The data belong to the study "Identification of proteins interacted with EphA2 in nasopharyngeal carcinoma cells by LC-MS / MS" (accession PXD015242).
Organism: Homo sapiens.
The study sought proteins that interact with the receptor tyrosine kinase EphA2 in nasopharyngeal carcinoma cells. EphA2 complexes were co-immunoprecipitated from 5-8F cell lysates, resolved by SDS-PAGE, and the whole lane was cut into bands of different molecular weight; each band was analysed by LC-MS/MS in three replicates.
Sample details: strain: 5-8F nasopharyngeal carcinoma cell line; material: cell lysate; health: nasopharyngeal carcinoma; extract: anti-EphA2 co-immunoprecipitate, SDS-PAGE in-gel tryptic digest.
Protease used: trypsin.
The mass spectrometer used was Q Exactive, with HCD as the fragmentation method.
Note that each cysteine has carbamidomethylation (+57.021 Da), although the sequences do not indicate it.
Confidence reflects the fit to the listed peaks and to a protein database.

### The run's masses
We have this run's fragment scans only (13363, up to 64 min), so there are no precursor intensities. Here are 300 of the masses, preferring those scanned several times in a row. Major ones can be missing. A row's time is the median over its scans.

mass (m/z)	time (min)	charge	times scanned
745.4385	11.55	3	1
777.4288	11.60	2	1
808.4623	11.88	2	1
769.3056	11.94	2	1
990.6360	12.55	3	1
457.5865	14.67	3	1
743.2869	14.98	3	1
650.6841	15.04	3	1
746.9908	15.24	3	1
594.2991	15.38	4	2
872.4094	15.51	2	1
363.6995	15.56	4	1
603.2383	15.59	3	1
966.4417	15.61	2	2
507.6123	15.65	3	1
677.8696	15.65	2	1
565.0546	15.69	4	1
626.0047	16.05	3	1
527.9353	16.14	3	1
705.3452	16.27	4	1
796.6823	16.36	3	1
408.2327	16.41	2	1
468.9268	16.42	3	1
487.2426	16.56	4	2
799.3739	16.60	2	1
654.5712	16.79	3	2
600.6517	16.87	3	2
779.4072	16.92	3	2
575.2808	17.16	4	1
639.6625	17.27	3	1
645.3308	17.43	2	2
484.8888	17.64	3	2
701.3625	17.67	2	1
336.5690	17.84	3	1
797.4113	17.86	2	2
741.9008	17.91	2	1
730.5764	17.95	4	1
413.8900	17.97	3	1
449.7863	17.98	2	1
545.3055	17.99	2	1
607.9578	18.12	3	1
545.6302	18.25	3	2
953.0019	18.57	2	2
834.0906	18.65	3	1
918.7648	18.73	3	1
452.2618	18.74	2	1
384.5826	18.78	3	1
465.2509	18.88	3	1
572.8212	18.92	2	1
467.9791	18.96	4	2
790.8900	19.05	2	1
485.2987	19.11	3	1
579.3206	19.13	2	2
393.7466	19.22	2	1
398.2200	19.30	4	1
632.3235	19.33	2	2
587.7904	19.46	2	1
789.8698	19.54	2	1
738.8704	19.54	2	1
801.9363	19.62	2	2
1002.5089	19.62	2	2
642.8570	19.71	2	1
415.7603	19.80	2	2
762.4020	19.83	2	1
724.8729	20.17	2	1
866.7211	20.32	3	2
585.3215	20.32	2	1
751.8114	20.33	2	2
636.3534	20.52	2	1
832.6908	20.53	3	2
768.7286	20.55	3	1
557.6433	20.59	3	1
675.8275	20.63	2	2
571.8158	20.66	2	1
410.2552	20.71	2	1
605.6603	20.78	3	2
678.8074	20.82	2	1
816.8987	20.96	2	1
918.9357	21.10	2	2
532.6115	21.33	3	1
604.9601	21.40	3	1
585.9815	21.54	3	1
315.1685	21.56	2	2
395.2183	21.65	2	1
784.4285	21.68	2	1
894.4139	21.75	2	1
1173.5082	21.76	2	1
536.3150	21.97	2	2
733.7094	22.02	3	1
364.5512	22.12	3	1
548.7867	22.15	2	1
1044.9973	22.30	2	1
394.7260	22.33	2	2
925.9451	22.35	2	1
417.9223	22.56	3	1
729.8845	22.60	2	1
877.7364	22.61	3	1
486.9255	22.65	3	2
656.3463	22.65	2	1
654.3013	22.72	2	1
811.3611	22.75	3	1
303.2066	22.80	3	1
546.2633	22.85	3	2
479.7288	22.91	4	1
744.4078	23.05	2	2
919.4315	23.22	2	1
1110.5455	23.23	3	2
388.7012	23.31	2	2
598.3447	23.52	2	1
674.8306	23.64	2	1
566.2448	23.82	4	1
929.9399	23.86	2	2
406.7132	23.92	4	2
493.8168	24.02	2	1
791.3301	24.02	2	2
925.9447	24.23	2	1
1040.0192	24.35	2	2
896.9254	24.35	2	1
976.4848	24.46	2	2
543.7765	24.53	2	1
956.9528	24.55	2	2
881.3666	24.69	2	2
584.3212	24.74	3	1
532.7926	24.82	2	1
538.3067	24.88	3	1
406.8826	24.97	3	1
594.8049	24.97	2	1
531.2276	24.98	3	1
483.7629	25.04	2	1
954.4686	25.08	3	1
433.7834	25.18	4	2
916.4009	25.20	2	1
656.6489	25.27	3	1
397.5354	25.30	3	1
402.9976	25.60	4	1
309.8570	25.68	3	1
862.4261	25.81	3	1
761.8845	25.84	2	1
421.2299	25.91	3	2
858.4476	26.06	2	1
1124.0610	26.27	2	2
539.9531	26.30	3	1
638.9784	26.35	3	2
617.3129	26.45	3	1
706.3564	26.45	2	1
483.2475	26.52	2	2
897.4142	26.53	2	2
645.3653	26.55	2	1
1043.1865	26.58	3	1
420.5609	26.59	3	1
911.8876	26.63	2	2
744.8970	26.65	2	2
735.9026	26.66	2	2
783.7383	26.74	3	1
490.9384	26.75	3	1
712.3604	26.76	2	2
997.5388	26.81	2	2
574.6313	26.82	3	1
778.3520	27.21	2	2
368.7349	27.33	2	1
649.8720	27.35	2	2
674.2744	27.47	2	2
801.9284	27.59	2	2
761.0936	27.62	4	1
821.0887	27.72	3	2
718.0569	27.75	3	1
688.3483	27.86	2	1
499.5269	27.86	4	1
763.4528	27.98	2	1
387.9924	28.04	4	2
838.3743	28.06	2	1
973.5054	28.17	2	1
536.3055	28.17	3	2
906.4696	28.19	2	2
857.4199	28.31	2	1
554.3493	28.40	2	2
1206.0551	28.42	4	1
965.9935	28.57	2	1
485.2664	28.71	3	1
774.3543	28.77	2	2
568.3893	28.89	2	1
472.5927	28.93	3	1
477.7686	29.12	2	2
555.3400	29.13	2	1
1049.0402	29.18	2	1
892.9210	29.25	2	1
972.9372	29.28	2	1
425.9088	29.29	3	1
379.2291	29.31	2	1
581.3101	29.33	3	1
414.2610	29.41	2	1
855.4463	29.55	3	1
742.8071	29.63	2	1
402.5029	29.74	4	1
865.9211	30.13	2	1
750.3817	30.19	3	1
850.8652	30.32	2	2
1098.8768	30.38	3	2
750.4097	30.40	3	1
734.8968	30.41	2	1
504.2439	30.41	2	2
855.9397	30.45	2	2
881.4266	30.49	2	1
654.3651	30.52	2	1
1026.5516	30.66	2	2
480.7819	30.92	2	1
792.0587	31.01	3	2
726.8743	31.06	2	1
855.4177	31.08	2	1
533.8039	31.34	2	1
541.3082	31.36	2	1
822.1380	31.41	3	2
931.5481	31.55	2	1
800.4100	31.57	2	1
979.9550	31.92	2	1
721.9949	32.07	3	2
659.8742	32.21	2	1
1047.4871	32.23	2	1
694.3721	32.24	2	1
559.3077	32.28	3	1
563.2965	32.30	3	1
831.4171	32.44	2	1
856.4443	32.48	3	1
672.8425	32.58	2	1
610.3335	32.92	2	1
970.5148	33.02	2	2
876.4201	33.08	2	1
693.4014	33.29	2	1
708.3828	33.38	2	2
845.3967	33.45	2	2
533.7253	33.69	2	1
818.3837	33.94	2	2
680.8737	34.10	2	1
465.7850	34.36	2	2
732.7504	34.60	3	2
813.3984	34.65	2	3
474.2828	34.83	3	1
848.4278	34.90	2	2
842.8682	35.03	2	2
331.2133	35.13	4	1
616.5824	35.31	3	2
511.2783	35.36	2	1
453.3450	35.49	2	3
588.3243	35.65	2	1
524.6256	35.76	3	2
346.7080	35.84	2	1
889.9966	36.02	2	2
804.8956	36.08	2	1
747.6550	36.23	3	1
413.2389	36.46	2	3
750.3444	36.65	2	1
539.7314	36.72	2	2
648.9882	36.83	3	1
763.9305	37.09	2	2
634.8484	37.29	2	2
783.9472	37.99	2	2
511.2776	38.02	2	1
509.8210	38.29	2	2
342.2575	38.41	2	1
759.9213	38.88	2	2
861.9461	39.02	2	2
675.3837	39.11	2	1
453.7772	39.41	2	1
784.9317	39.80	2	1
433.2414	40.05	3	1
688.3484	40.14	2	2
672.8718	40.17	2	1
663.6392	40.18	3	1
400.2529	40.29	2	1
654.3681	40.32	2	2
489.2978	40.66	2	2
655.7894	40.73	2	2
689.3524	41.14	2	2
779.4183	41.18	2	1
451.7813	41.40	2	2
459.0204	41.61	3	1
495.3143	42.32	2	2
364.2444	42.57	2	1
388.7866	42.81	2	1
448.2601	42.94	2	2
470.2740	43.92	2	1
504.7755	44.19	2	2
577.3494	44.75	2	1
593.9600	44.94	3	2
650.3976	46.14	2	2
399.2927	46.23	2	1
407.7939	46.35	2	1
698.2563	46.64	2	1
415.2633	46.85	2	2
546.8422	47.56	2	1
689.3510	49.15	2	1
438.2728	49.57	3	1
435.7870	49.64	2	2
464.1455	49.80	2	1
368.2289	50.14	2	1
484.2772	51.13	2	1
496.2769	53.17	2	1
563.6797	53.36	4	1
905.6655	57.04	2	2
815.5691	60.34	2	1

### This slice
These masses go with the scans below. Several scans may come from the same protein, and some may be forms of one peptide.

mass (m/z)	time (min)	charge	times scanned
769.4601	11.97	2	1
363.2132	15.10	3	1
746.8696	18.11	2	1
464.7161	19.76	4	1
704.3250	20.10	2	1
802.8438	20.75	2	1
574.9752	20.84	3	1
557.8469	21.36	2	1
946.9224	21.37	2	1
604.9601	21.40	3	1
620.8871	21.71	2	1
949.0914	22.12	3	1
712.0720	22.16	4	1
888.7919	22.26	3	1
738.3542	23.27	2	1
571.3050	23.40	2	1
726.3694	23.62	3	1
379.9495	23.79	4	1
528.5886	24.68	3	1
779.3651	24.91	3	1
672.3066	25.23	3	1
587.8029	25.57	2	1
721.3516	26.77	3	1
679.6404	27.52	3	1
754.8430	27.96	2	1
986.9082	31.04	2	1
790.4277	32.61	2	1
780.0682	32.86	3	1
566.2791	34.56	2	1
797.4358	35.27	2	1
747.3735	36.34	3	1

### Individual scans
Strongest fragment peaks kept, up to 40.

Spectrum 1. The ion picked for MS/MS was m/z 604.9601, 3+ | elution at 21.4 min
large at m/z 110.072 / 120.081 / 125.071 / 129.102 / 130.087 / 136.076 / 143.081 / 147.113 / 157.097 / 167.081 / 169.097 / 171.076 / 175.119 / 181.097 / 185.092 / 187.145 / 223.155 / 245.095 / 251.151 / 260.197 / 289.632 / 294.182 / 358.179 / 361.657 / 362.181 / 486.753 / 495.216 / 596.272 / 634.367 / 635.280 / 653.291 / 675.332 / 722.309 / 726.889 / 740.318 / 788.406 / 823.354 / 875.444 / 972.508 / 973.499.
Annotation:
ion	m/z
imm. H	110.072
y6	675.332
y1-H2O	129.102
y8	875.444
PS internal	185.092
b2	251.151
a2	223.155
y9++	486.753
y9	972.508
y2	260.197
y1	147.113
b7-H2O	722.309
b6	653.291
b4	495.216
y7	788.406
PS-CO internal	157.097
y1-NH3	130.087
PS-H2O internal	167.081
b8-H2O	823.354
b3-H2O	362.181
b5-H2O++	289.632
b7	740.318
b6-H2O	635.280
b7-H2O++	361.657
b5	596.272
Top hit: HIEDTGSTPSIGENDLK
Estimated confidence: secure
From: Rapamycin-insensitive companion of mTOR (RICTOR, Q6R327)

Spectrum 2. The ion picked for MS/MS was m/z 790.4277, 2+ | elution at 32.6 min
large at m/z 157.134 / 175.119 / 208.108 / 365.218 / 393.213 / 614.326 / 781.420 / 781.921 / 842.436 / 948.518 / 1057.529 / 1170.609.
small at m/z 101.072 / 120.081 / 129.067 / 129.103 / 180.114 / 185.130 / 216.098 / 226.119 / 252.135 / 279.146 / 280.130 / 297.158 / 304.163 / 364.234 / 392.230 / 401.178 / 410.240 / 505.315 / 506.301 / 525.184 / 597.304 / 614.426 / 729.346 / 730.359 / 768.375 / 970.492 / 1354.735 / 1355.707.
Annotation:
ion	m/z
y5	614.326
parent-NH3++	781.921
parent-H2O++	781.420
y9	1057.529
b4-NH3	393.213
AI-CO internal	157.134
y10	1170.609
b2-H2O	208.108
b9-H2O	948.518
y1	175.119
y7	842.436
y8	970.492
b3-H2O	279.146
b5-NH3	506.301
b4-H2O	392.230
y12	1354.735
y6	729.346
y5-NH3	597.304
b3	297.158
b2	226.119
b5-H2O	505.315
a1	101.072
b4	410.240
b3-NH3	280.130
SQ internal	216.098
y3-NH3	401.178
y2	304.163
AI internal	185.130
Top hit: QPAIISQLDPVNER
Estimated confidence: secure
From: ATP-dependent RNA helicase A (DHX9, Q08211)

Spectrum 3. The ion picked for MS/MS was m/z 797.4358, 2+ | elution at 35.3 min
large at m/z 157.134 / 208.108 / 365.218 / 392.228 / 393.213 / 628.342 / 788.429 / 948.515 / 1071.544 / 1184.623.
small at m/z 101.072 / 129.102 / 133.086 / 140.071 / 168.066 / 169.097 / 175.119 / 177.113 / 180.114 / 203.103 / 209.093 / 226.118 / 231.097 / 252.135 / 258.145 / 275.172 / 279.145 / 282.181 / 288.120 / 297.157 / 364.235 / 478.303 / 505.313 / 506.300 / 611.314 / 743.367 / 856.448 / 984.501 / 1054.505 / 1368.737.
Compared with scan 2, the neutral mass is about 14.02 Da heavier. Recurring here: that scan's b2, b3 and y1. Moved by the same mass: that scan's y5 to 628.342, y6 to 743.367, y7 to 856.448, y8 to 984.501, y9 to 1071.544.
Annotation:
ion	m/z
y5	628.342
parent-H2O++	788.429
y9	1071.544
b4-NH3	393.213
y10	1184.623
b9-H2O	948.515
b2-H2O	208.108
b4-H2O	392.228
y6	743.367
b5-NH3	506.300
y8	984.501
y12	1368.737
y7	856.448
y1	175.119
b3-H2O	279.145
b3	297.157
PAI internal	282.181
PA internal	169.097
b2	226.118
y5-NH3	611.314
a1	101.072
b5-H2O	505.313
b2-NH3	209.093
y9-NH3	1054.505
Top hit: QPAIISQLDPVNE(me)R
Estimated confidence: probable
From: ATP-dependent RNA helicase A (DHX9, Q08211)

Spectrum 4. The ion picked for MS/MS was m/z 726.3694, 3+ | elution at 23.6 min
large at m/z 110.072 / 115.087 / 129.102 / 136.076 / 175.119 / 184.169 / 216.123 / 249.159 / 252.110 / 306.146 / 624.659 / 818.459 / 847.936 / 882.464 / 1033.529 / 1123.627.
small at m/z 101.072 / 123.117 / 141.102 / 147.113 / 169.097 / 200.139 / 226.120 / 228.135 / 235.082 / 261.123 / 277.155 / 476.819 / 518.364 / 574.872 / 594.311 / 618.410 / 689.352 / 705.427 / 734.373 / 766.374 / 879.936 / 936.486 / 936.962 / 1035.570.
Annotation:
ion	m/z
imm. Y	136.076
imm. H	110.072
b3	306.146
y8	882.464
y1	175.119
YL-CO internal	249.159
a2	115.087
y17+++	624.659
y16++	879.936
y11++	594.311
y14++	766.374
y17++	936.486
imm. Q	101.072
LN internal	228.135
LN-CO internal	200.139
PA-CO internal	141.102
YL internal	277.155
PA internal	169.097
Top hit: AAYLNLSQEPAHPAM(ox)ALHAR
Estimated confidence: probable
From: Chromodomain-helicase-DNA-binding protein 3 (CHD3, Q12873)

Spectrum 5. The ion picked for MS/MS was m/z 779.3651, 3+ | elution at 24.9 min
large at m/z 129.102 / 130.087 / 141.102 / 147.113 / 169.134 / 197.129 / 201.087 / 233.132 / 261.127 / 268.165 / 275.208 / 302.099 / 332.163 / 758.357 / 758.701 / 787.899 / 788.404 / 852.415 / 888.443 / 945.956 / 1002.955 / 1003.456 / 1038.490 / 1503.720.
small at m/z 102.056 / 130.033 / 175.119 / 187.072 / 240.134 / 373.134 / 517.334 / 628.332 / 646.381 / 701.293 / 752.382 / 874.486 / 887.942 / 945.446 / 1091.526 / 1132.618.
Annotation:
ion	m/z
a2	233.132
y1-H2O	129.102
b2	261.127
y19++	1038.490
b3	332.163
y18++ isotope	1003.456
y1	147.113
y17++ isotope	945.956
y14++ isotope	788.404
y14++	787.899
b2-CH4SO	197.129
y18++	1002.955
b3-CH4SO	268.165
y2	275.208
AE internal	201.087
ADD internal	302.099
y15++	852.415
y1-NH3	130.087
y7	874.486
ADDA internal	373.134
y17++	945.446
y13++	752.382
AD internal	187.072
y16++	887.942
y5	646.381
imm. E	102.056
y4	517.334
Top hit: M(ox)LADDAEAGAEDEKEVEELKK
Estimated confidence: secure
From: Zinc finger CCCH domain-containing protein 4 (ZC3H4, Q9UPT8)

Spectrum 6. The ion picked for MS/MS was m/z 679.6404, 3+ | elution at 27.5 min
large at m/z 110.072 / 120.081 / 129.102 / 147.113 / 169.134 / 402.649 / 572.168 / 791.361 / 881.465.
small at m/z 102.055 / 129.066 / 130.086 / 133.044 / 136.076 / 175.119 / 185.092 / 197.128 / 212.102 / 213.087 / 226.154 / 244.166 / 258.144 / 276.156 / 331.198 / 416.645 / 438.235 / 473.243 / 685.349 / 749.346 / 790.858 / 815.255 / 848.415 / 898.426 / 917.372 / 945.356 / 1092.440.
Annotation:
ion	m/z
y1-H2O	129.102
imm. F	120.081
y1	147.113
imm. H	110.072
b4	572.168
y9-CH4SO	881.465
imm. Y	136.076
a1	133.044
y7	749.346
y7-CH4SO	685.349
b6++	416.645
y1-NH3	130.086
b7	945.356
y2	244.166
y2-H2O	226.154
a7	917.372
b6-NH3	815.255
b8	1092.440
y8	848.415
y9++	473.243
imm. E	102.055
y3	331.198
Top hit: CCNHPYLFPVAAM(ox)ESPK
Estimated confidence: secure
From: Chromodomain-helicase-DNA-binding protein 3 (CHD3, Q12873)

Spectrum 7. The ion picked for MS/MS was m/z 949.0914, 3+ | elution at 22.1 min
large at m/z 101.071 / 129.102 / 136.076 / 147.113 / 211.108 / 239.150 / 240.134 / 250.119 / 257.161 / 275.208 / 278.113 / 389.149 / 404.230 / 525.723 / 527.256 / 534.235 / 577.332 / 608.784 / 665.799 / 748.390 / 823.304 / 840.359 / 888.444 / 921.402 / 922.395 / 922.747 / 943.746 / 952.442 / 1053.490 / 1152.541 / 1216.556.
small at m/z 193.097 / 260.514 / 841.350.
Annotation:
ion	m/z
imm. Y	136.076
y1-H2O	129.102
b2-H2O	239.150
b2-NH3	240.134
y9	952.442
y10	1053.490
b7-NH3	922.395
y7	748.390
a1	101.071
y11++	608.784
b8++	534.235
YN-CO internal	250.119
b8-NH3++	525.723
CEV internal	389.149
y10++	527.256
y1	147.113
y5	577.332
YN internal	278.113
b6-NH3	823.304
b3	404.230
y12++	665.799
y11	1216.556
b7-H2O	921.402
y2	275.208
b2	257.161
y15++	840.359
Top hit: QKFM(ox)CEVQVEGYNYTGM(ox)GNSTNKK
Estimated confidence: secure
From: ATP-dependent RNA helicase A (DHX9, Q08211)

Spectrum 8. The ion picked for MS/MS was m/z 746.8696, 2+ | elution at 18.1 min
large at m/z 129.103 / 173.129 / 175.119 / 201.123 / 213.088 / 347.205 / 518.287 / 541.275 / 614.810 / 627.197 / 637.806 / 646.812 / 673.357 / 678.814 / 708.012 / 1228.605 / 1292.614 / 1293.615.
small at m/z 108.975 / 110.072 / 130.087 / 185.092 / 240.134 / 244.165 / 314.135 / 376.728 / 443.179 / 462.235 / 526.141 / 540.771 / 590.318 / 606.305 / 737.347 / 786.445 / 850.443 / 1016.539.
Annotation:
ion	m/z
y11++	646.812
a2	173.129
y11-CH4SO++	614.810
PD internal	213.088
y3	347.205
y1	175.119
y11 isotope	1293.615
y11	1292.614
b2	201.123
y11-H2O++	637.806
y7	850.443
PDTE internal	443.179
y9++	540.771
y4	462.235
y7-CH4SO	786.445
y9-CH4SO	1016.539
PDT internal	314.135
PD-CO internal	185.092
y5	590.318
Top hit: SLPDTELM(ox)KDTAR
Estimated confidence: secure
From: Proliferation marker protein Ki-67 (MKI67, P46013)

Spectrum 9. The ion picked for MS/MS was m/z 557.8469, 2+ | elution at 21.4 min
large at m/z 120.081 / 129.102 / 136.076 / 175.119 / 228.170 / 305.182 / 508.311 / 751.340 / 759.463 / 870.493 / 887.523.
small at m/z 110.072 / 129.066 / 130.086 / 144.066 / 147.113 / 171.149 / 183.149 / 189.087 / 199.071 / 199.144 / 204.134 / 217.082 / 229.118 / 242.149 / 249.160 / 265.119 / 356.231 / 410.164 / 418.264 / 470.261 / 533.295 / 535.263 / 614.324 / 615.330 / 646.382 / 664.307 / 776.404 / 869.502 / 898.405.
Annotation:
ion	m/z
y1-H2O	129.102
y8-NH3	870.493
y7	759.463
b2	228.170
y3	305.182
y9++	508.311
y8	887.523
y2	204.134
y5	533.295
y6	646.382
y1	147.113
b3	356.231
y4	418.264
y8-H2O	869.502
y1-NH3	130.086
QLID internal	470.261
Top hit: VKQLIDITGK
Estimated confidence: secure
From: Ubiquitin-associated protein 2-like (UBAP2L, Q14157)

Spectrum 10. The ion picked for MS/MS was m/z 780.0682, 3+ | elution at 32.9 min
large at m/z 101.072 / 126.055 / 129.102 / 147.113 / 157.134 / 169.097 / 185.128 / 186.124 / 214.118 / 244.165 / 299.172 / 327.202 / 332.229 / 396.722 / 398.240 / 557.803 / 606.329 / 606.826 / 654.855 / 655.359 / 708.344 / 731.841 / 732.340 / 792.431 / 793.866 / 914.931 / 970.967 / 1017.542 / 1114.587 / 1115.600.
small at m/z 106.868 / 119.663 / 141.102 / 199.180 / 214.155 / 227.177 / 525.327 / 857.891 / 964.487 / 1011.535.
Annotation:
ion	m/z
a2	157.134
b3	299.172
y1-H2O	129.102
y1	147.113
y17++	970.967
b4	398.240
b2	185.128
y3	332.229
y8	964.487
y15++	857.891
Top hit: AINVLLEGNPDTHSWEMVGKK
Estimated confidence: probable
From: Ubiquitin-associated protein 2-like (UBAP2L, Q14157)

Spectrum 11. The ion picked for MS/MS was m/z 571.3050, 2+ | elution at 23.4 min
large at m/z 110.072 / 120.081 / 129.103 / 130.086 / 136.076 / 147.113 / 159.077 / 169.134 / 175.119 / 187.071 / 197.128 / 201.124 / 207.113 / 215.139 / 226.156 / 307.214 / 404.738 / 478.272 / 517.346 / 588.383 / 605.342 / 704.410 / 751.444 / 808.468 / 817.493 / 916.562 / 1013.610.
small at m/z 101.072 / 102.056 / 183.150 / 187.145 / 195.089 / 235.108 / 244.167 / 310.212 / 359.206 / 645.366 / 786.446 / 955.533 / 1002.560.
Annotation:
ion	m/z
imm. F	120.081
y7	808.468
YA-CO internal	207.113
y1	175.119
y5	588.383
imm. Y	136.076
y8++	478.272
a2	159.077
TL-H2O internal	197.128
b2	187.071
y4	517.346
TL internal	215.139
y6	751.444
y7++	404.738
y8	955.533
YA internal	235.108
TL-CO internal	187.145
Top hit: DAFGYATLKR
Estimated confidence: secure
From: Rapamycin-insensitive companion of mTOR (RICTOR, Q6R327)

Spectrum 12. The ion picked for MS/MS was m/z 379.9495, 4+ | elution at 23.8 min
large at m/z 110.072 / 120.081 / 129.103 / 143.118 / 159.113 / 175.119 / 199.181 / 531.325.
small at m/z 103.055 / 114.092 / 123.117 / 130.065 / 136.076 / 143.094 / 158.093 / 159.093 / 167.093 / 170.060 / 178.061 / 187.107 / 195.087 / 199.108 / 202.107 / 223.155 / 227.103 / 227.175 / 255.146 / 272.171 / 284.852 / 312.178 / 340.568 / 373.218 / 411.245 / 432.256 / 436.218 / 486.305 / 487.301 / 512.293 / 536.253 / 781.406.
Annotation:
ion	m/z
imm. F	120.081
imm. H	110.072
y1	175.119
imm. W	159.093
b5++	272.171
y2	312.178
y4	512.293
y8++	536.253
PE internal	227.103
y3	411.245
y1-NH3	158.093
PE-CO internal	199.108
y6-CH4SO	781.406
Top hit: FGIKPEWM(ox)TVHR
Estimated confidence: secure
From: Chromodomain-helicase-DNA-binding protein 3 (CHD3, Q12873)

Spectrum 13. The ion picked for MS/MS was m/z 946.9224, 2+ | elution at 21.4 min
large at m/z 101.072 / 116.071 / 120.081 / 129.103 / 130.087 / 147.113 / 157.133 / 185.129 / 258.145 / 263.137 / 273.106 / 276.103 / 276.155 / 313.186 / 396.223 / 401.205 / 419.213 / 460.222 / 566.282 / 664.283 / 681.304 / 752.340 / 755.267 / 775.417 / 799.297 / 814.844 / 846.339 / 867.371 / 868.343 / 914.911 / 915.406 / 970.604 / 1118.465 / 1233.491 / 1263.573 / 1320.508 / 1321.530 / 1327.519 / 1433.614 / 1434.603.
Annotation:
ion	m/z
imm. Q	101.072
y1	147.113
b3	313.186
y1-H2O	129.103
y2-H2O	258.145
y2	276.155
b4	460.222
y4	566.282
imm. F	120.081
y1-NH3	130.087
y9	1118.465
y3-H2O	401.205
b2	185.129
b4-CH4SO	396.223
b12++	664.283
y14-NH3++	846.339
y7	867.371
E(me)E internal	273.106
y12	1433.614
y5	681.304
a2	157.133
y6	752.340
y3	419.213
QM(ox) internal	276.103
y10	1233.491
Top hit: LAQM(ox)ISDHNDADFE(me)EK
Estimated confidence: probable
From: Ubiquitin-associated protein 2-like (UBAP2L, Q14157)

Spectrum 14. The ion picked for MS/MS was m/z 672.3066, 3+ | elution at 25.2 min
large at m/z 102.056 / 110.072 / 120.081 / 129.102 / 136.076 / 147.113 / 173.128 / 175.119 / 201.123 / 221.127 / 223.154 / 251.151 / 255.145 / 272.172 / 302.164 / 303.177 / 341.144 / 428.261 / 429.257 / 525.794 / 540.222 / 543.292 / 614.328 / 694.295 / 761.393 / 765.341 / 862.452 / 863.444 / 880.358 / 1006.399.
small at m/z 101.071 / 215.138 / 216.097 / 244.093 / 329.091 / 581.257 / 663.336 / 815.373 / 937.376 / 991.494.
Annotation:
ion	m/z
imm. F	120.081
y4	428.261
y2	272.172
y6	614.328
imm. H	110.072
y8	862.452
y7	761.393
b2	251.151
y5	543.292
y1	175.119
b4	540.222
y2-NH3	255.145
b6	694.295
imm. E	102.056
PGAD internal	341.144
b10-H2O	1006.399
b8	880.358
a2	223.154
b7	765.341
b9	937.376
y9	991.494
GAD internal	244.093
Top hit: HLCEPGADGSETFADGVPR
Estimated confidence: secure
From: Chromodomain-helicase-DNA-binding protein 3 (CHD3, Q12873)

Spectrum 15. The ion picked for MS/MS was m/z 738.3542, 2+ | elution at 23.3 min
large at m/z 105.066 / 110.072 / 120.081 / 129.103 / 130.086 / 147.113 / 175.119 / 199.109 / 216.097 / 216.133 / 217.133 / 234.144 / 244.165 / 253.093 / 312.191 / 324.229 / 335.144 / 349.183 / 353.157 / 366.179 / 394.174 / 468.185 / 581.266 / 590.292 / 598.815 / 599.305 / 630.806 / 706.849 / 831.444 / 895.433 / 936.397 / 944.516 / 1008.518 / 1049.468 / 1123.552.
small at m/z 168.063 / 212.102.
Annotation:
ion	m/z
y1-H2O	129.103
imm. H	110.072
y10++	630.806
y3	394.174
HD internal	253.093
b4	468.185
y2	234.144
b5	581.266
b3-H2O	335.144
b3	353.157
y9	1123.552
y5-CH4SO	590.292
y7	895.433
y8	1008.518
y8-CH4SO	944.516
y1	147.113
y2-H2O	216.133
y1-NH3	130.086
HDI internal	366.179
b2	216.097
Top hit: SQHDILQM(ox)ICSK
Estimated confidence: secure
From: Proliferation marker protein Ki-67 (MKI67, P46013)

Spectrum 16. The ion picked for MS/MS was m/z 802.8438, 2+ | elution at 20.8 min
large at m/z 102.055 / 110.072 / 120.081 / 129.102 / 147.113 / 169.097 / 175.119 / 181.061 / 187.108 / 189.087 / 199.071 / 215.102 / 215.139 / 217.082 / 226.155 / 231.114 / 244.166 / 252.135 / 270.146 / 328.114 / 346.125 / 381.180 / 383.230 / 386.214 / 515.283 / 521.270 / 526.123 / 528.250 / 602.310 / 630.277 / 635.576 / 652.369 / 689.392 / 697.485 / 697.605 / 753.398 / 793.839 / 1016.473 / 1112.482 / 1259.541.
Annotation:
ion	m/z
imm. F	120.081
b2-H2O	199.071
a1	102.055
y1-H2O	129.102
b3-H2O	328.114
y6	753.398
PK internal	226.155
parent-H2O++	793.839
b3	346.125
y9	1112.482
y3	381.180
b2	217.082
y4	528.250
y1	147.113
a2	189.087
y10++	630.277
Top hit: ESEFDDEPKFM(ox)SK
Estimated confidence: secure
From: Thyroid hormone receptor-associated protein 3 (THRAP3, Q9Y2W1)

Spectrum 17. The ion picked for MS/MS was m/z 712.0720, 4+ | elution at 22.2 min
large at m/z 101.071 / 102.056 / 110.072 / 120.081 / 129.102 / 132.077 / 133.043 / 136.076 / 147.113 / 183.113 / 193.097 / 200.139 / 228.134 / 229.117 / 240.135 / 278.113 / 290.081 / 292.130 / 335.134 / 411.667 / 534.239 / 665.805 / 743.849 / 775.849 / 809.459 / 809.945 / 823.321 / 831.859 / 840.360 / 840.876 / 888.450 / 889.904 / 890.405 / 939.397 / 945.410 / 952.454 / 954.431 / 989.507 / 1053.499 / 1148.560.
The same neutral mass as scan 7, at another charge and at about the same time. The peaks in common include that scan's b8++, y1, y9, y10, y12++ and y15++.
Annotation:
ion	m/z
imm. Y	136.076
y1-H2O	129.102
a1	101.071
y14++	775.849
y9	952.454
y17-NH3++	945.410
y15++	840.360
imm. E	102.056
y10-CH4SO	989.507
y10	1053.499
y16++ isotope	890.405
y14-CH4SO++	743.849
y9-CH4SO	888.450
VQ internal	228.134
b2-NH3	240.135
y16++	889.904
imm. C(cam)	133.043
b8++	534.239
CE internal	290.081
EV internal	229.117
YN internal	278.113
b6-NH3	823.321
b6-H2O++	411.667
y12++	665.805
b7	939.397
imm. F	120.081
y15-NH3++	831.859
VQ-CO internal	200.139
GYN internal	335.134
y1	147.113
Top hit: QKFM(ox)CEVQVEGYNYTGM(ox)GNSTNKK
Estimated confidence: probable
From: ATP-dependent RNA helicase A (DHX9, Q08211)

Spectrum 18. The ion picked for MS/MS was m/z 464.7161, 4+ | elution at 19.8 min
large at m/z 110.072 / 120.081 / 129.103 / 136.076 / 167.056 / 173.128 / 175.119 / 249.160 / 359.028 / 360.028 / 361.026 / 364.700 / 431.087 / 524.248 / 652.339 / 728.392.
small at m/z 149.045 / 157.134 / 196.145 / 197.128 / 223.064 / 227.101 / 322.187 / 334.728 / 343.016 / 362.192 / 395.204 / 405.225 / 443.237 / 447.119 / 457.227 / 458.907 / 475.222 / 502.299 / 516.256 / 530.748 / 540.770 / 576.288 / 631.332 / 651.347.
Annotation:
ion	m/z
imm. F	120.081
imm. H	110.072
y1	175.119
b7++	457.227
y2	322.187
y11+++	475.222
a3	405.225
b8++	530.748
Top hit: FERLETHM(ox)TPEM(ox)FR
Estimated confidence: probable
From: ATP-dependent RNA helicase A (DHX9, Q08211)

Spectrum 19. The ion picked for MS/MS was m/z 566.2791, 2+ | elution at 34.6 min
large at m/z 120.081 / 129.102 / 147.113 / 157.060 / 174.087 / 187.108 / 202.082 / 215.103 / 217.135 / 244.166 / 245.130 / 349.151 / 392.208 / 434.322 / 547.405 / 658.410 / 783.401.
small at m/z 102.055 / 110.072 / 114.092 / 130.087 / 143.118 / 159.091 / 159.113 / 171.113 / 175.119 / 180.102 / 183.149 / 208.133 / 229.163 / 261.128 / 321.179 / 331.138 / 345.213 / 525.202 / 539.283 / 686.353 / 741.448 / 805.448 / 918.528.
Annotation:
ion	m/z
imm. F	120.081
y7	783.401
FP internal	245.130
a2	174.087
b2	202.082
y1-H2O	129.102
FP-CO internal	217.135
b3	349.151
y1	147.113
b3-H2O	331.138
y5	539.283
y1-NH3	130.087
y3	321.179
y6	686.353
Top hit: NSFPFFASSK
Estimated confidence: secure
From: Rapamycin-insensitive companion of mTOR (RICTOR, Q6R327)
Likely also present: DVLM(ox)ISLTPK, 2+, precursor 566.82. Ions: b2 215.103, y2 244.166, y3 345.213, y6 658.410, y7 805.448, y8 918.528

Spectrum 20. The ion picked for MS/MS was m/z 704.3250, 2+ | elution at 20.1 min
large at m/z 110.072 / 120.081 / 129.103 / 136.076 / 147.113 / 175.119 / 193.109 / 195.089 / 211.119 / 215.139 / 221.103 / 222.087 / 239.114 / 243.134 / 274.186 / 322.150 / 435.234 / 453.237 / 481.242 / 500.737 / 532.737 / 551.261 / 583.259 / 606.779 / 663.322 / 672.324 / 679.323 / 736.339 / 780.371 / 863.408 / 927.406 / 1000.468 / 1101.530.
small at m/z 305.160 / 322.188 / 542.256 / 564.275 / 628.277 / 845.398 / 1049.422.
Annotation:
ion	m/z
imm. H	110.072
y7-CH4SO	863.408
y5	679.323
y6	780.371
TH internal	239.114
parent-CH4SO++	672.324
y8-CH4SO++	500.737
y7	927.406
y8++	532.737
y1	175.119
y9-CH4SO++	551.261
y9++	583.259
a2	215.139
b2	243.134
TH-H2O internal	221.103
imm. F	120.081
b4	481.242
TH-CO internal	211.119
y8-CH4SO	1000.468
b5	628.277
b5-CH4SO	564.275
y2	322.188
y2-NH3	305.160
Top hit: LETHM(ox)TPEMFR
Estimated confidence: secure
From: ATP-dependent RNA helicase A (DHX9, Q08211)

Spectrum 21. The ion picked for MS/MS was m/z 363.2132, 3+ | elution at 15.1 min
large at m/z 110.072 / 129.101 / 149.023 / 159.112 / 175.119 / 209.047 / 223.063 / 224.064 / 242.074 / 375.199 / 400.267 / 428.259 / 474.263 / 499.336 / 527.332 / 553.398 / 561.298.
Annotation:
ion	m/z
b4	428.259
y5	561.298
a4	400.267
y1	175.119
b5	527.332
y3	375.199
a5	499.336
y4	474.263
Top hit: RISAVSVAER
Estimated confidence: secure
From: ATP-dependent RNA helicase A (DHX9, Q08211)

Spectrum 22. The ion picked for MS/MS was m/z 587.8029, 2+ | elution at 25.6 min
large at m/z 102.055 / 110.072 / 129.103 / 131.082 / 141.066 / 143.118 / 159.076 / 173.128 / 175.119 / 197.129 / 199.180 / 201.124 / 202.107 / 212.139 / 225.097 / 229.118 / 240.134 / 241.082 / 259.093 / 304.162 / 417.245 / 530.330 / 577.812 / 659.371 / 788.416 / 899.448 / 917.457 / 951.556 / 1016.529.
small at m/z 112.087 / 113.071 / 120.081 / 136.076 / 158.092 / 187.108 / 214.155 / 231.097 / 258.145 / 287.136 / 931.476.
Annotation:
ion	m/z
y7	917.457
y6	788.416
y1	175.119
b3-H2O	240.134
y5	659.371
TV internal	201.124
y3	417.245
y4	530.330
VE internal	229.118
y2	304.162
y8	1016.529
b2	159.076
y7-H2O	899.448
b2-H2O	141.066
a2	131.082
TV-CO internal	173.128
imm. E	102.055
EE internal	259.093
EE-H2O internal	241.082
y2-NH3	287.136
imm. R-NH3	112.087
b3	258.145
EE-CO internal	231.097
y1-NH3	158.092
Top hit: GTVEEEIIER
Estimated confidence: secure
From: Chromodomain-helicase-DNA-binding protein 2 (CHD2, O14647)

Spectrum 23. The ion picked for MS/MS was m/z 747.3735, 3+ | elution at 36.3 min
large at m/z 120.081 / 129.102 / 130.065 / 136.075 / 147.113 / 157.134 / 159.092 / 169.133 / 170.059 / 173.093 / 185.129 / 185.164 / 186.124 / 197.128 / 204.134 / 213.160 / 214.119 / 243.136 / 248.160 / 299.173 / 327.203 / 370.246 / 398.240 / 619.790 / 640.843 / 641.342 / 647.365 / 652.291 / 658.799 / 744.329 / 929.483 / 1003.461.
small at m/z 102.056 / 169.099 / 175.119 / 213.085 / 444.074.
Annotation:
ion	m/z
b3	299.173
b2	185.129
y2-H2O	186.124
a2	157.134
imm. W	159.092
y1-H2O	129.102
NV internal	214.119
b4	398.240
y2	204.134
INV internal	327.203
VL internal	213.160
VL-CO internal	185.164
y13++	744.329
y8	1003.461
a4	370.246
y11++	658.799
y1	147.113
LE internal	243.136
PD internal	213.085
imm. E	102.056
Top hit: AINVLLEGNPDTHSWE(me)M(ox)VGK
Estimated confidence: outside chance
From: Ubiquitin-associated protein 2-like (UBAP2L, Q14157), if the peptide is right

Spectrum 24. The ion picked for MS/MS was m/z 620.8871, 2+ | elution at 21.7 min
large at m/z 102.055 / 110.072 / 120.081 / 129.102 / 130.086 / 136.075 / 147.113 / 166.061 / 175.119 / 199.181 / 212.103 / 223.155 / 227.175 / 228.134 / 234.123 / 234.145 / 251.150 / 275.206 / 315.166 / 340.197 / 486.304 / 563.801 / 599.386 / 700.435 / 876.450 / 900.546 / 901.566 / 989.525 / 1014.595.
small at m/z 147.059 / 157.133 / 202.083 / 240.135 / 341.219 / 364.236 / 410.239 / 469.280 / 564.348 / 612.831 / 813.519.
Annotation:
ion	m/z
a2	199.181
y4	486.304
y1-H2O	129.102
y9	1014.595
b2	227.175
y1	147.113
y6	700.435
y1-NH3	130.086
PNK internal	340.197
y8	900.546
y2	275.206
LNS internal	315.166
LN internal	228.134
PN internal	212.103
y5	599.386
y7	813.519
b3	341.219
y4-NH3	469.280
NS internal	202.083
y10++	564.348
b4-H2O	410.239
Top hit: ILNSLTLPNKK
Estimated confidence: secure
From: Rapamycin-insensitive companion of mTOR (RICTOR, Q6R327)

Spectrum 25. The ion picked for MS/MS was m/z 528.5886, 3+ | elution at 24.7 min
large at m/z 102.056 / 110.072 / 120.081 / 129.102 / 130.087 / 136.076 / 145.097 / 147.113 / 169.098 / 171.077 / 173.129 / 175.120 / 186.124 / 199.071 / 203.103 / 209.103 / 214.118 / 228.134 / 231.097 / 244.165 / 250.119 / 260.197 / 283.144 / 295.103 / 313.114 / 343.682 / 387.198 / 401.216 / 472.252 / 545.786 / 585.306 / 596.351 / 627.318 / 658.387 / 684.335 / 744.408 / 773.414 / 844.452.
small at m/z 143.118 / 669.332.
Annotation:
ion	m/z
imm. Y	136.076
y8++	472.252
y9++	545.786
imm. F	120.081
y1	175.120
b3-H2O	313.114
y6++	387.198
y10++	627.318
y5++	343.682
b2-H2O	199.071
a1	102.056
y11++	684.335
y5-NH3	669.332
Top hit: ESNYFGLSPEERR
Estimated confidence: secure
From: OTU domain-containing protein 4 (OTUD4, Q01804)

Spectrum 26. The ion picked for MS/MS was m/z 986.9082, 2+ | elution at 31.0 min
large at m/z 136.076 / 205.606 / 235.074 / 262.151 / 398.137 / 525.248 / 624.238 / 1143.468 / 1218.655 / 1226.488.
Annotation:
ion	m/z
b2	235.074
b3	398.137
y10	1143.468
y2	262.151
imm. Y	136.076
y5	624.238
Top hit: M(ox)SYLTAM(ox)GADYLSCDSR
Estimated confidence: probable
From: Tight junction protein 2 (TJP2, Q9UDY2)

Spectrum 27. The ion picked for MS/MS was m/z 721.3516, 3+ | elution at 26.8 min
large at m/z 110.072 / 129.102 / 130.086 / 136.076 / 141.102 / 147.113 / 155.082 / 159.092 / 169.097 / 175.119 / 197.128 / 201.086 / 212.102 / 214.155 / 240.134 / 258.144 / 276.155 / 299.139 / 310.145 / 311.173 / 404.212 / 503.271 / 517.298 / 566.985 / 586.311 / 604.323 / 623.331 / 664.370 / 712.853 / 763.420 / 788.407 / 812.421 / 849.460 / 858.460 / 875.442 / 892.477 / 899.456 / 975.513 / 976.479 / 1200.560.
Annotation:
ion	m/z
y1-H2O	129.102
b5	604.323
y5	664.370
y1	147.113
b5-H2O	586.311
y8-CH4SO	975.513
y1-NH3	130.086
y2-H2O	258.144
b8	875.442
y2	276.155
b9	976.479
b7	788.407
y7	892.477
y4	517.298
b4	503.271
y6	763.420
y3	404.212
Top hit: RQAFTPSSTM(ox)M(ox)EVFLQEK
Estimated confidence: secure
From: Ubiquitin-associated protein 2-like (UBAP2L, Q14157)

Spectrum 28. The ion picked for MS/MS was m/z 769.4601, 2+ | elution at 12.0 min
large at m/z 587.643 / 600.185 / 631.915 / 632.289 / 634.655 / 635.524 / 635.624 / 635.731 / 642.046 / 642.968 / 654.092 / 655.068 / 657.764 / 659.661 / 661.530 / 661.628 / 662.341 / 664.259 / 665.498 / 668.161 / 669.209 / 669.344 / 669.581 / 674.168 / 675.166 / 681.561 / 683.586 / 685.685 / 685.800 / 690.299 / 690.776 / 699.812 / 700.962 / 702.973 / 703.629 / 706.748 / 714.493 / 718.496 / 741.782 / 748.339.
Annotation: nothing assigned
Top hit: unknown

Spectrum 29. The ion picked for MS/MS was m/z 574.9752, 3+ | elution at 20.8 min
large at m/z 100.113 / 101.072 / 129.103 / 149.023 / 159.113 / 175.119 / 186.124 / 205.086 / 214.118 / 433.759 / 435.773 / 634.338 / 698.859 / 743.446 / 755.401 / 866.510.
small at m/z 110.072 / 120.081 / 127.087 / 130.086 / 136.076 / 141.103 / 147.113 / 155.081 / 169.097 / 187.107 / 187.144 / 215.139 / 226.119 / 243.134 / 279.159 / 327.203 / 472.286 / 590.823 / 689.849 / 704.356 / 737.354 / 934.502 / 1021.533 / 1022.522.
Annotation:
ion	m/z
a2	186.124
y13++	755.401
b2	214.118
y12++	698.859
y11++	634.338
y1	175.119
imm. H	110.072
y10++	590.823
y12-H2O++	689.849
b3	327.203
Top hit: NVIESATVCHLRPAR
Estimated confidence: probable
From: E3 ubiquitin-protein ligase SHPRH (SHPRH, Q149N8)

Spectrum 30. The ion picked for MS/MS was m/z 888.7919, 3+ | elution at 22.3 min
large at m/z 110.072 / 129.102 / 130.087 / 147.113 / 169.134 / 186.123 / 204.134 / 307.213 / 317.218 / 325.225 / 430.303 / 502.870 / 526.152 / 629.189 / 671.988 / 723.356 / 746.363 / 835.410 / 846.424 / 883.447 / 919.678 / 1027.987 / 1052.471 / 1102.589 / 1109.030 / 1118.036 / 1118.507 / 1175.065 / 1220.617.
Annotation:
ion	m/z
y2	204.134
y1-H2O	129.102
y3	317.218
imm. H	110.072
b21++	1118.036
y4	430.303
b21-H2O++	1109.030
y1	147.113
y2-H2O	186.123
y10	1102.589
b3-H2O	307.213
y1-NH3	130.087
b3	325.225
Top hit: KPVGEVHSQFSTGHANSPCTIIIGK
Estimated confidence: probable
From: Proliferation marker protein Ki-67 (MKI67, P46013)

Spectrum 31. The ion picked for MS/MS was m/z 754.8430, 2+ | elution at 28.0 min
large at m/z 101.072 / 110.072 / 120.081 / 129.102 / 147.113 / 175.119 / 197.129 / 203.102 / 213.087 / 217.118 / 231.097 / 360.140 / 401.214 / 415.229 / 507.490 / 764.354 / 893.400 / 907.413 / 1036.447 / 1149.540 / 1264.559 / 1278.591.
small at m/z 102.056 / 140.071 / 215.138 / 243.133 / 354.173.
Annotation:
ion	m/z
b2	231.097
a2	203.102
b3	360.140
y1	175.119
imm. F	120.081
y3	401.214
y6	764.354
b2-H2O	213.087
y7	893.400
y9	1149.540
y10	1278.591
EL internal	243.133
EL-CO internal	215.138
imm. E	102.056
Top hit: TEELE(me)EESFPER
Estimated confidence: uncertain
Competing matches: TEELEE(me)ESFPER (uncertain)
Same sequence; the site is what is uncertain.
From: Thyroid hormone receptor-associated protein 3 (THRAP3, Q9Y2W1)

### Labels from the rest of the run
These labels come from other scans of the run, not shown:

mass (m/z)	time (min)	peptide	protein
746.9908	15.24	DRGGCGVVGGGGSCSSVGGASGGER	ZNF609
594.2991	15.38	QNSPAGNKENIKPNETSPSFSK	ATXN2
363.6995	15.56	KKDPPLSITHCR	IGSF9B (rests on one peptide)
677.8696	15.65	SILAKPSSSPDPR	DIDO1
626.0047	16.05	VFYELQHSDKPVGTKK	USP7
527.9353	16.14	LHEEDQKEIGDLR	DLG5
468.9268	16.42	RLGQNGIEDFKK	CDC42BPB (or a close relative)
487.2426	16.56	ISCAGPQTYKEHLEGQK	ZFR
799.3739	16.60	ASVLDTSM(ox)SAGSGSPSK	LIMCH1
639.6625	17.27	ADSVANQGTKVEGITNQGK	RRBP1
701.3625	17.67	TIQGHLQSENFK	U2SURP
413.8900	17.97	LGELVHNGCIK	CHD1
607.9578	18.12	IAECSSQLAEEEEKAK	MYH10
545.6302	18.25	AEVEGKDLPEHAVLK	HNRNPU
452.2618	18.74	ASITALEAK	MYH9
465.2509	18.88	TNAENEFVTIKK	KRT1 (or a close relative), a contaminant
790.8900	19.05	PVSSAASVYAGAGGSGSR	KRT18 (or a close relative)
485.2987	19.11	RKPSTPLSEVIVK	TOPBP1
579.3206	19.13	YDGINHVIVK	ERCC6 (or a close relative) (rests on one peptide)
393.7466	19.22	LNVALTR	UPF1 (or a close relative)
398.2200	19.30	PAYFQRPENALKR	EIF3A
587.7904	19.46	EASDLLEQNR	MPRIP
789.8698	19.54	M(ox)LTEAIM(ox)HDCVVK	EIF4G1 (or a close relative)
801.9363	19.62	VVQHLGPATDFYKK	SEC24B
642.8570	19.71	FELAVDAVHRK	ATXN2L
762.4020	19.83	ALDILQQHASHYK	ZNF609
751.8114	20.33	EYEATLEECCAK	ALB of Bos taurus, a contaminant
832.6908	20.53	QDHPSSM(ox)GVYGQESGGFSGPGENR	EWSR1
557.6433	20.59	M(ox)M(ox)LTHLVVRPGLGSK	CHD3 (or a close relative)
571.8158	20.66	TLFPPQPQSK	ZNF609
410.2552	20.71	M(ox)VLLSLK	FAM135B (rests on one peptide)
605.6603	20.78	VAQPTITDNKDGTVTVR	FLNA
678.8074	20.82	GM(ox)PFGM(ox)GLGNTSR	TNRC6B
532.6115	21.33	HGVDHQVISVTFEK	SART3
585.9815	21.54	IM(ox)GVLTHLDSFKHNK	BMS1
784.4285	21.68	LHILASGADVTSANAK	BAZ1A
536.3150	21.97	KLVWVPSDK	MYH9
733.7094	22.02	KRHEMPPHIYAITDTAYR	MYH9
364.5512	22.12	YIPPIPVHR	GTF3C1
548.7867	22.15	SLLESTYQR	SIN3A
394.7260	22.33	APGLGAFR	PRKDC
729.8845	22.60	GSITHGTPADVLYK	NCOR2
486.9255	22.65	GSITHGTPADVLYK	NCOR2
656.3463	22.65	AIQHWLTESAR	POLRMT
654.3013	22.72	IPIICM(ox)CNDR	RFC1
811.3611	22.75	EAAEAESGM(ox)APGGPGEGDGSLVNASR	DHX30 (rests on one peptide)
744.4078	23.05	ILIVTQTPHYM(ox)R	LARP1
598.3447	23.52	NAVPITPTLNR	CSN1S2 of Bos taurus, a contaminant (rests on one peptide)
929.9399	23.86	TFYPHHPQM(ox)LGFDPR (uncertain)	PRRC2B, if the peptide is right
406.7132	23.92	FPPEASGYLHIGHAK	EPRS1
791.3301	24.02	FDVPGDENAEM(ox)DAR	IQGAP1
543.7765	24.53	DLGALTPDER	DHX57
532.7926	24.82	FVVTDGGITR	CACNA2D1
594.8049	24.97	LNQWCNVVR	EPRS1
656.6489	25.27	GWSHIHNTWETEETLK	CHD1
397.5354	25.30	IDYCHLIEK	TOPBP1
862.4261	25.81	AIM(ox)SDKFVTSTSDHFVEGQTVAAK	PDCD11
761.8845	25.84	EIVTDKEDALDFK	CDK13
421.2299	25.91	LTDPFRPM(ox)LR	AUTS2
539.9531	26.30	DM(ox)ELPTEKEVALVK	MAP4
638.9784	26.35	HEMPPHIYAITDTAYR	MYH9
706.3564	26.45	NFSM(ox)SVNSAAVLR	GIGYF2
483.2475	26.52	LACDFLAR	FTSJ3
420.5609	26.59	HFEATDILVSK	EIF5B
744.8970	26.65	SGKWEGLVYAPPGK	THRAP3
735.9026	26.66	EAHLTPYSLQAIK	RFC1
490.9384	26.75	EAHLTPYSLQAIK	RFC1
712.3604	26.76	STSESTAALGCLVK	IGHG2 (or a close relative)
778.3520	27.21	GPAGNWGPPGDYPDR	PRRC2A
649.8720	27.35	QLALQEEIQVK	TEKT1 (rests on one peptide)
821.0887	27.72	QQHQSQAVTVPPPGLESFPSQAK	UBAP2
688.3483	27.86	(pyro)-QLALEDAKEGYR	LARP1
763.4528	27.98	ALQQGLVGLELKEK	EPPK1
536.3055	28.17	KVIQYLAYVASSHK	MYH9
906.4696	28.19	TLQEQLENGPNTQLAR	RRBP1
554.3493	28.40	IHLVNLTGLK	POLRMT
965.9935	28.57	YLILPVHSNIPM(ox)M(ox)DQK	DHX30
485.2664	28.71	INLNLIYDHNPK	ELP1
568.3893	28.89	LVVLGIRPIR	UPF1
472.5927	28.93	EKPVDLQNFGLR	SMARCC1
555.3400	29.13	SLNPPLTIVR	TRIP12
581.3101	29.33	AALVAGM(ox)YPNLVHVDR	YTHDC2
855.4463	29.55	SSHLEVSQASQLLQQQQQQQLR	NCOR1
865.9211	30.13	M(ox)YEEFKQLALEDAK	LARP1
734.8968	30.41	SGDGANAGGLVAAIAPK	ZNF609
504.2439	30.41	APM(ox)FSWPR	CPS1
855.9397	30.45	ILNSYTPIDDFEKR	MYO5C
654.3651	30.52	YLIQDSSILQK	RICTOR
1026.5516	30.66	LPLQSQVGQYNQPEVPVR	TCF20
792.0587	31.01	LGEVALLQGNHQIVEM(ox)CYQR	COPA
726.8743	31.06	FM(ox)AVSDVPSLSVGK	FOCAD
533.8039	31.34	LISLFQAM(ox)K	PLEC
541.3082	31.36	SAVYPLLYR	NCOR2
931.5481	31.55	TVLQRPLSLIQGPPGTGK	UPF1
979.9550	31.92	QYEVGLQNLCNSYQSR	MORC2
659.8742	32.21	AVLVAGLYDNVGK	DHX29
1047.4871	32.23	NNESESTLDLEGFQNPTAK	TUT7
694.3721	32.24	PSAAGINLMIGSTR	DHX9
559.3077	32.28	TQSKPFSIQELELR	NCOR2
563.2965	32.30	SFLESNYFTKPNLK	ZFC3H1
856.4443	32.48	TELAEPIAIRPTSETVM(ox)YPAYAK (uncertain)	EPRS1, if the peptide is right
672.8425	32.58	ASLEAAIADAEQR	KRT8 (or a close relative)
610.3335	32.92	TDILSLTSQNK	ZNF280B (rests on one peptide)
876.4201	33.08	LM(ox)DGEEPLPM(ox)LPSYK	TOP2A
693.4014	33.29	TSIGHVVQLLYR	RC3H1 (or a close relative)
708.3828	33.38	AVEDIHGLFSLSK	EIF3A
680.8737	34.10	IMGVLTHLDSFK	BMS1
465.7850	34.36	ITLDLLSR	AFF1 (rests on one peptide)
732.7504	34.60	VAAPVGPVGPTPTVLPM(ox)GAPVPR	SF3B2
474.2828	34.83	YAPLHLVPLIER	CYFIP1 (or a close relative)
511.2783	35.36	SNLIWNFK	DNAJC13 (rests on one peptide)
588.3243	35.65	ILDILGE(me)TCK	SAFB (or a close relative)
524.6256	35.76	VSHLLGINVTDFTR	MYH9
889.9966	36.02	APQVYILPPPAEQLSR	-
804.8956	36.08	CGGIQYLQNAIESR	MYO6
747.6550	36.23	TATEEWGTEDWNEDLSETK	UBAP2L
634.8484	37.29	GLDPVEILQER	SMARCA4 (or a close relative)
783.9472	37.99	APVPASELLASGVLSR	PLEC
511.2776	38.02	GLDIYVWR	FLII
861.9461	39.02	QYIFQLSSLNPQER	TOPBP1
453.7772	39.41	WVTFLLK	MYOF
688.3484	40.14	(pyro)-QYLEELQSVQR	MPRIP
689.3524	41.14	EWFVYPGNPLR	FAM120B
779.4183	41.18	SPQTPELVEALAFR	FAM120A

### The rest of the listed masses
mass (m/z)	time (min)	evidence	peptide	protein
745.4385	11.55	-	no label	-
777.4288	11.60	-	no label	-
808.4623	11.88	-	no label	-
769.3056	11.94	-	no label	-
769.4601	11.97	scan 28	no label	-
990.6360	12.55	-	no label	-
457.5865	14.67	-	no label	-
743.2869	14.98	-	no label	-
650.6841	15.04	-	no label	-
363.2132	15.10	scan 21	RISAVSVAER	DHX9
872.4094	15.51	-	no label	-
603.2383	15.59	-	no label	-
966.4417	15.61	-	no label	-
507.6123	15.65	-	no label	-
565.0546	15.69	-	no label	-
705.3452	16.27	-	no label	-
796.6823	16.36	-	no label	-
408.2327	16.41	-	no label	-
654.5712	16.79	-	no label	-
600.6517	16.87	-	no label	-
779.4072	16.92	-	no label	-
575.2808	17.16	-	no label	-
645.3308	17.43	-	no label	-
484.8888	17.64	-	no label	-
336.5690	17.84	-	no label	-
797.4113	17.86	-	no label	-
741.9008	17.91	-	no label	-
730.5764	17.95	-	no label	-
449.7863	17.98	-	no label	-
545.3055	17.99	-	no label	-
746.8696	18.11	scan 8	SLPDTELM(ox)KDTAR	MKI67
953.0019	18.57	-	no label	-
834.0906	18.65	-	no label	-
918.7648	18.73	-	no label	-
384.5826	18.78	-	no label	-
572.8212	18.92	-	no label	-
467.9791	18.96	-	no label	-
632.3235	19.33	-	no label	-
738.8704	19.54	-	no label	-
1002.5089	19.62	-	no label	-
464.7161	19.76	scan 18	FERLETHM(ox)TPEM(ox)FR	DHX9
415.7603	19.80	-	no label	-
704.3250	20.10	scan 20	LETHM(ox)TPEMFR	DHX9
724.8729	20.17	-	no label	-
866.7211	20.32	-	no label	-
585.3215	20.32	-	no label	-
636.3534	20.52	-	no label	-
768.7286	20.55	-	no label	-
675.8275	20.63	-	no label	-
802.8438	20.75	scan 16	ESEFDDEPKFM(ox)SK	THRAP3
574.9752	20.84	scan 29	NVIESATVCHLRPAR	SHPRH
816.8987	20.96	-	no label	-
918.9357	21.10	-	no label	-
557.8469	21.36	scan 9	VKQLIDITGK	UBAP2L
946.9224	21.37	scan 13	LAQM(ox)ISDHNDADFE(me)EK	UBAP2L
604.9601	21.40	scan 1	HIEDTGSTPSIGENDLK	RICTOR
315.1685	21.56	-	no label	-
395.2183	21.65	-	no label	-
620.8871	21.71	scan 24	ILNSLTLPNKK	RICTOR
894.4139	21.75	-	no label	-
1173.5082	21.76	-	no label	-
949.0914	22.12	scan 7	QKFM(ox)CEVQVEGYNYTGM(ox)GNSTNKK	DHX9
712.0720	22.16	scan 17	QKFM(ox)CEVQVEGYNYTGM(ox)GNSTNKK	DHX9
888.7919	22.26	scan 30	KPVGEVHSQFSTGHANSPCTIIIGK	MKI67
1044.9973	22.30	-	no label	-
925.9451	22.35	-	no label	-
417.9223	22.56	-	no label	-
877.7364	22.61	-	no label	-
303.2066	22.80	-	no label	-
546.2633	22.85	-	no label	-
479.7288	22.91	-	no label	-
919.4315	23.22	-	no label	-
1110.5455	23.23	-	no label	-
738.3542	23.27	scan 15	SQHDILQM(ox)ICSK	MKI67
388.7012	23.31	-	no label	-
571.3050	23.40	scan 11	DAFGYATLKR	RICTOR
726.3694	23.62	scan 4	AAYLNLSQEPAHPAM(ox)ALHAR	CHD3
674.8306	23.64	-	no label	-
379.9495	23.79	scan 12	FGIKPEWM(ox)TVHR	CHD3
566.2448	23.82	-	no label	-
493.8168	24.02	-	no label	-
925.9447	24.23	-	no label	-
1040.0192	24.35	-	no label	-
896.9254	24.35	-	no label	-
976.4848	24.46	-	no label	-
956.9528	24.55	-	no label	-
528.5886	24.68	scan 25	ESNYFGLSPEERR	OTUD4
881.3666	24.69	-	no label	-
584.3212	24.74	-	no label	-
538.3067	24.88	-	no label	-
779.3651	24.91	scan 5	M(ox)LADDAEAGAEDEKEVEELKK	ZC3H4
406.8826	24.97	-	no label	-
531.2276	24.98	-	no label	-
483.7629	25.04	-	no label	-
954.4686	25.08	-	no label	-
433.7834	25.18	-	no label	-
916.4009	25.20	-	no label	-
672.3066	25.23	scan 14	HLCEPGADGSETFADGVPR	CHD3
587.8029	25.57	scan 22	GTVEEEIIER	CHD2
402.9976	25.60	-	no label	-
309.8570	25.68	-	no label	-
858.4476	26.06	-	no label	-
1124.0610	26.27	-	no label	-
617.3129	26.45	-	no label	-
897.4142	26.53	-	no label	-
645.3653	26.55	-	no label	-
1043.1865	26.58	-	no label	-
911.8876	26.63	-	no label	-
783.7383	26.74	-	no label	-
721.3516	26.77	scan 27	RQAFTPSSTM(ox)M(ox)EVFLQEK	UBAP2L
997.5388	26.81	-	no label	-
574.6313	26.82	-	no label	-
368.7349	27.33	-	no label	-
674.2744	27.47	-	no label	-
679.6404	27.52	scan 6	CCNHPYLFPVAAM(ox)ESPK	CHD3
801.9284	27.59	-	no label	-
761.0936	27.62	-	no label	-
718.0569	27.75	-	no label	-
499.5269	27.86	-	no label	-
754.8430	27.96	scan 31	TEELE(me)EESFPER (site uncertain)	THRAP3
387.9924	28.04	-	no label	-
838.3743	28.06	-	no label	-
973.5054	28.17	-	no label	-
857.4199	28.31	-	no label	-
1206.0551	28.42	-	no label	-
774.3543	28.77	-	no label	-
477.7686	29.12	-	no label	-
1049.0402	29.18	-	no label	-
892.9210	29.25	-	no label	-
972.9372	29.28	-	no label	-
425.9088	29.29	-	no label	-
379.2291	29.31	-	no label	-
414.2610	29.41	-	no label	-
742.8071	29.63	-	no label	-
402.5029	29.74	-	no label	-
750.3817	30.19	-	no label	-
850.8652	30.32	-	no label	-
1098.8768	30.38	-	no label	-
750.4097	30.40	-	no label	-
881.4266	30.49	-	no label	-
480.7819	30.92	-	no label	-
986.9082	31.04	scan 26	M(ox)SYLTAM(ox)GADYLSCDSR	TJP2
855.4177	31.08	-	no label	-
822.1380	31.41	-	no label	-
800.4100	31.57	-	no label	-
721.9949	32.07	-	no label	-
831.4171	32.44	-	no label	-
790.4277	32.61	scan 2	QPAIISQLDPVNER	DHX9
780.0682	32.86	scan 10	AINVLLEGNPDTHSWEMVGKK	UBAP2L
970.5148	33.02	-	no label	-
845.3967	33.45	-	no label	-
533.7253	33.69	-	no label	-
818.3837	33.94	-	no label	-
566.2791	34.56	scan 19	NSFPFFASSK	RICTOR
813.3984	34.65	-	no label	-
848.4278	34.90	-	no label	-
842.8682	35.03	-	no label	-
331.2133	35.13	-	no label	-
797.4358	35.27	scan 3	QPAIISQLDPVNE(me)R	DHX9
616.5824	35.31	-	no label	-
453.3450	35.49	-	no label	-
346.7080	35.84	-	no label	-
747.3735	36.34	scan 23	AINVLLEGNPDTHSWE(me)M(ox)VGK (only a guess)	UBAP2L, if the peptide is right
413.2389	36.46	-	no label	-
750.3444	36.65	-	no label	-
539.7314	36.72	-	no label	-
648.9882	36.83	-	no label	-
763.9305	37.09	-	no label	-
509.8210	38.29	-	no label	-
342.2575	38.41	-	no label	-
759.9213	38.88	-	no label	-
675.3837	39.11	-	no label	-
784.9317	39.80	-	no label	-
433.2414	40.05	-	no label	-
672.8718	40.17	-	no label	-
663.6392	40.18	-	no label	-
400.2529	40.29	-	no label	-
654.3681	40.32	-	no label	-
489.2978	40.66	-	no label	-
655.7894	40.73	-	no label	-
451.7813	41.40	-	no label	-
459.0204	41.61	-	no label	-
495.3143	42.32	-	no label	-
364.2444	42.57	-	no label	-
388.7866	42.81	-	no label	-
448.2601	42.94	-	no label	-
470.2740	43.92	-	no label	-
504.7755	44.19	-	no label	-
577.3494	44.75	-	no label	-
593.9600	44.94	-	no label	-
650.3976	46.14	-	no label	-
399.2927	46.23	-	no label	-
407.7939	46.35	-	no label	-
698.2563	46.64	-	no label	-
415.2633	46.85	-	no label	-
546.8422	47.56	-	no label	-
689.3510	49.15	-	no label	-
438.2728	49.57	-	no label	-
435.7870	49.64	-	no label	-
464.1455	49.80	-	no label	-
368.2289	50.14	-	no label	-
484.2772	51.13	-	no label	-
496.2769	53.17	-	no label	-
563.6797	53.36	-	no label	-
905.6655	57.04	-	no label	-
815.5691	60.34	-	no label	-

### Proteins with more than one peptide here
- Scans 1, 11, 19 and 24: 4 peptides of Rapamycin-insensitive companion of mTOR (RICTOR, Q6R327). These scans cover residues 1083-1092, 1098-1108, 1168-1184 and 1326-1335 of its 1708 residues.
- Scans 2, 3, 7, 17, 18, 20 and 21: 5 peptides of ATP-dependent RNA helicase A (DHX9, Q08211). These scans cover residues 32-55, 447-456, 782-795 and 1117-1130 of its 1270 residues.
- Scans 4, 6, 12 and 14: 4 peptides of Chromodomain-helicase-DNA-binding protein 3 (CHD3, Q12873). These scans cover residues 624-635, 1028-1044, 1462-1480 and 1813-1832 of its 2000 residues.
- Scans 8, 15 and 30: 3 peptides of Proliferation marker protein Ki-67 (MKI67, P46013). These scans cover residues 634-645, 697-721 and 969-981 of its 3256 residues.
- Scans 9, 10, 13 and 27: 4 peptides of Ubiquitin-associated protein 2-like (UBAP2L, Q14157). These scans cover residues 38-63, 82-102 and 421-438 of its 1087 residues. Scan 23 may belong here too.
- Scans 16 and 31: 2 peptides of Thyroid hormone receptor-associated protein 3 (THRAP3, Q9Y2W1). These scans cover residues 443-455 and 487-498 of its 955 residues.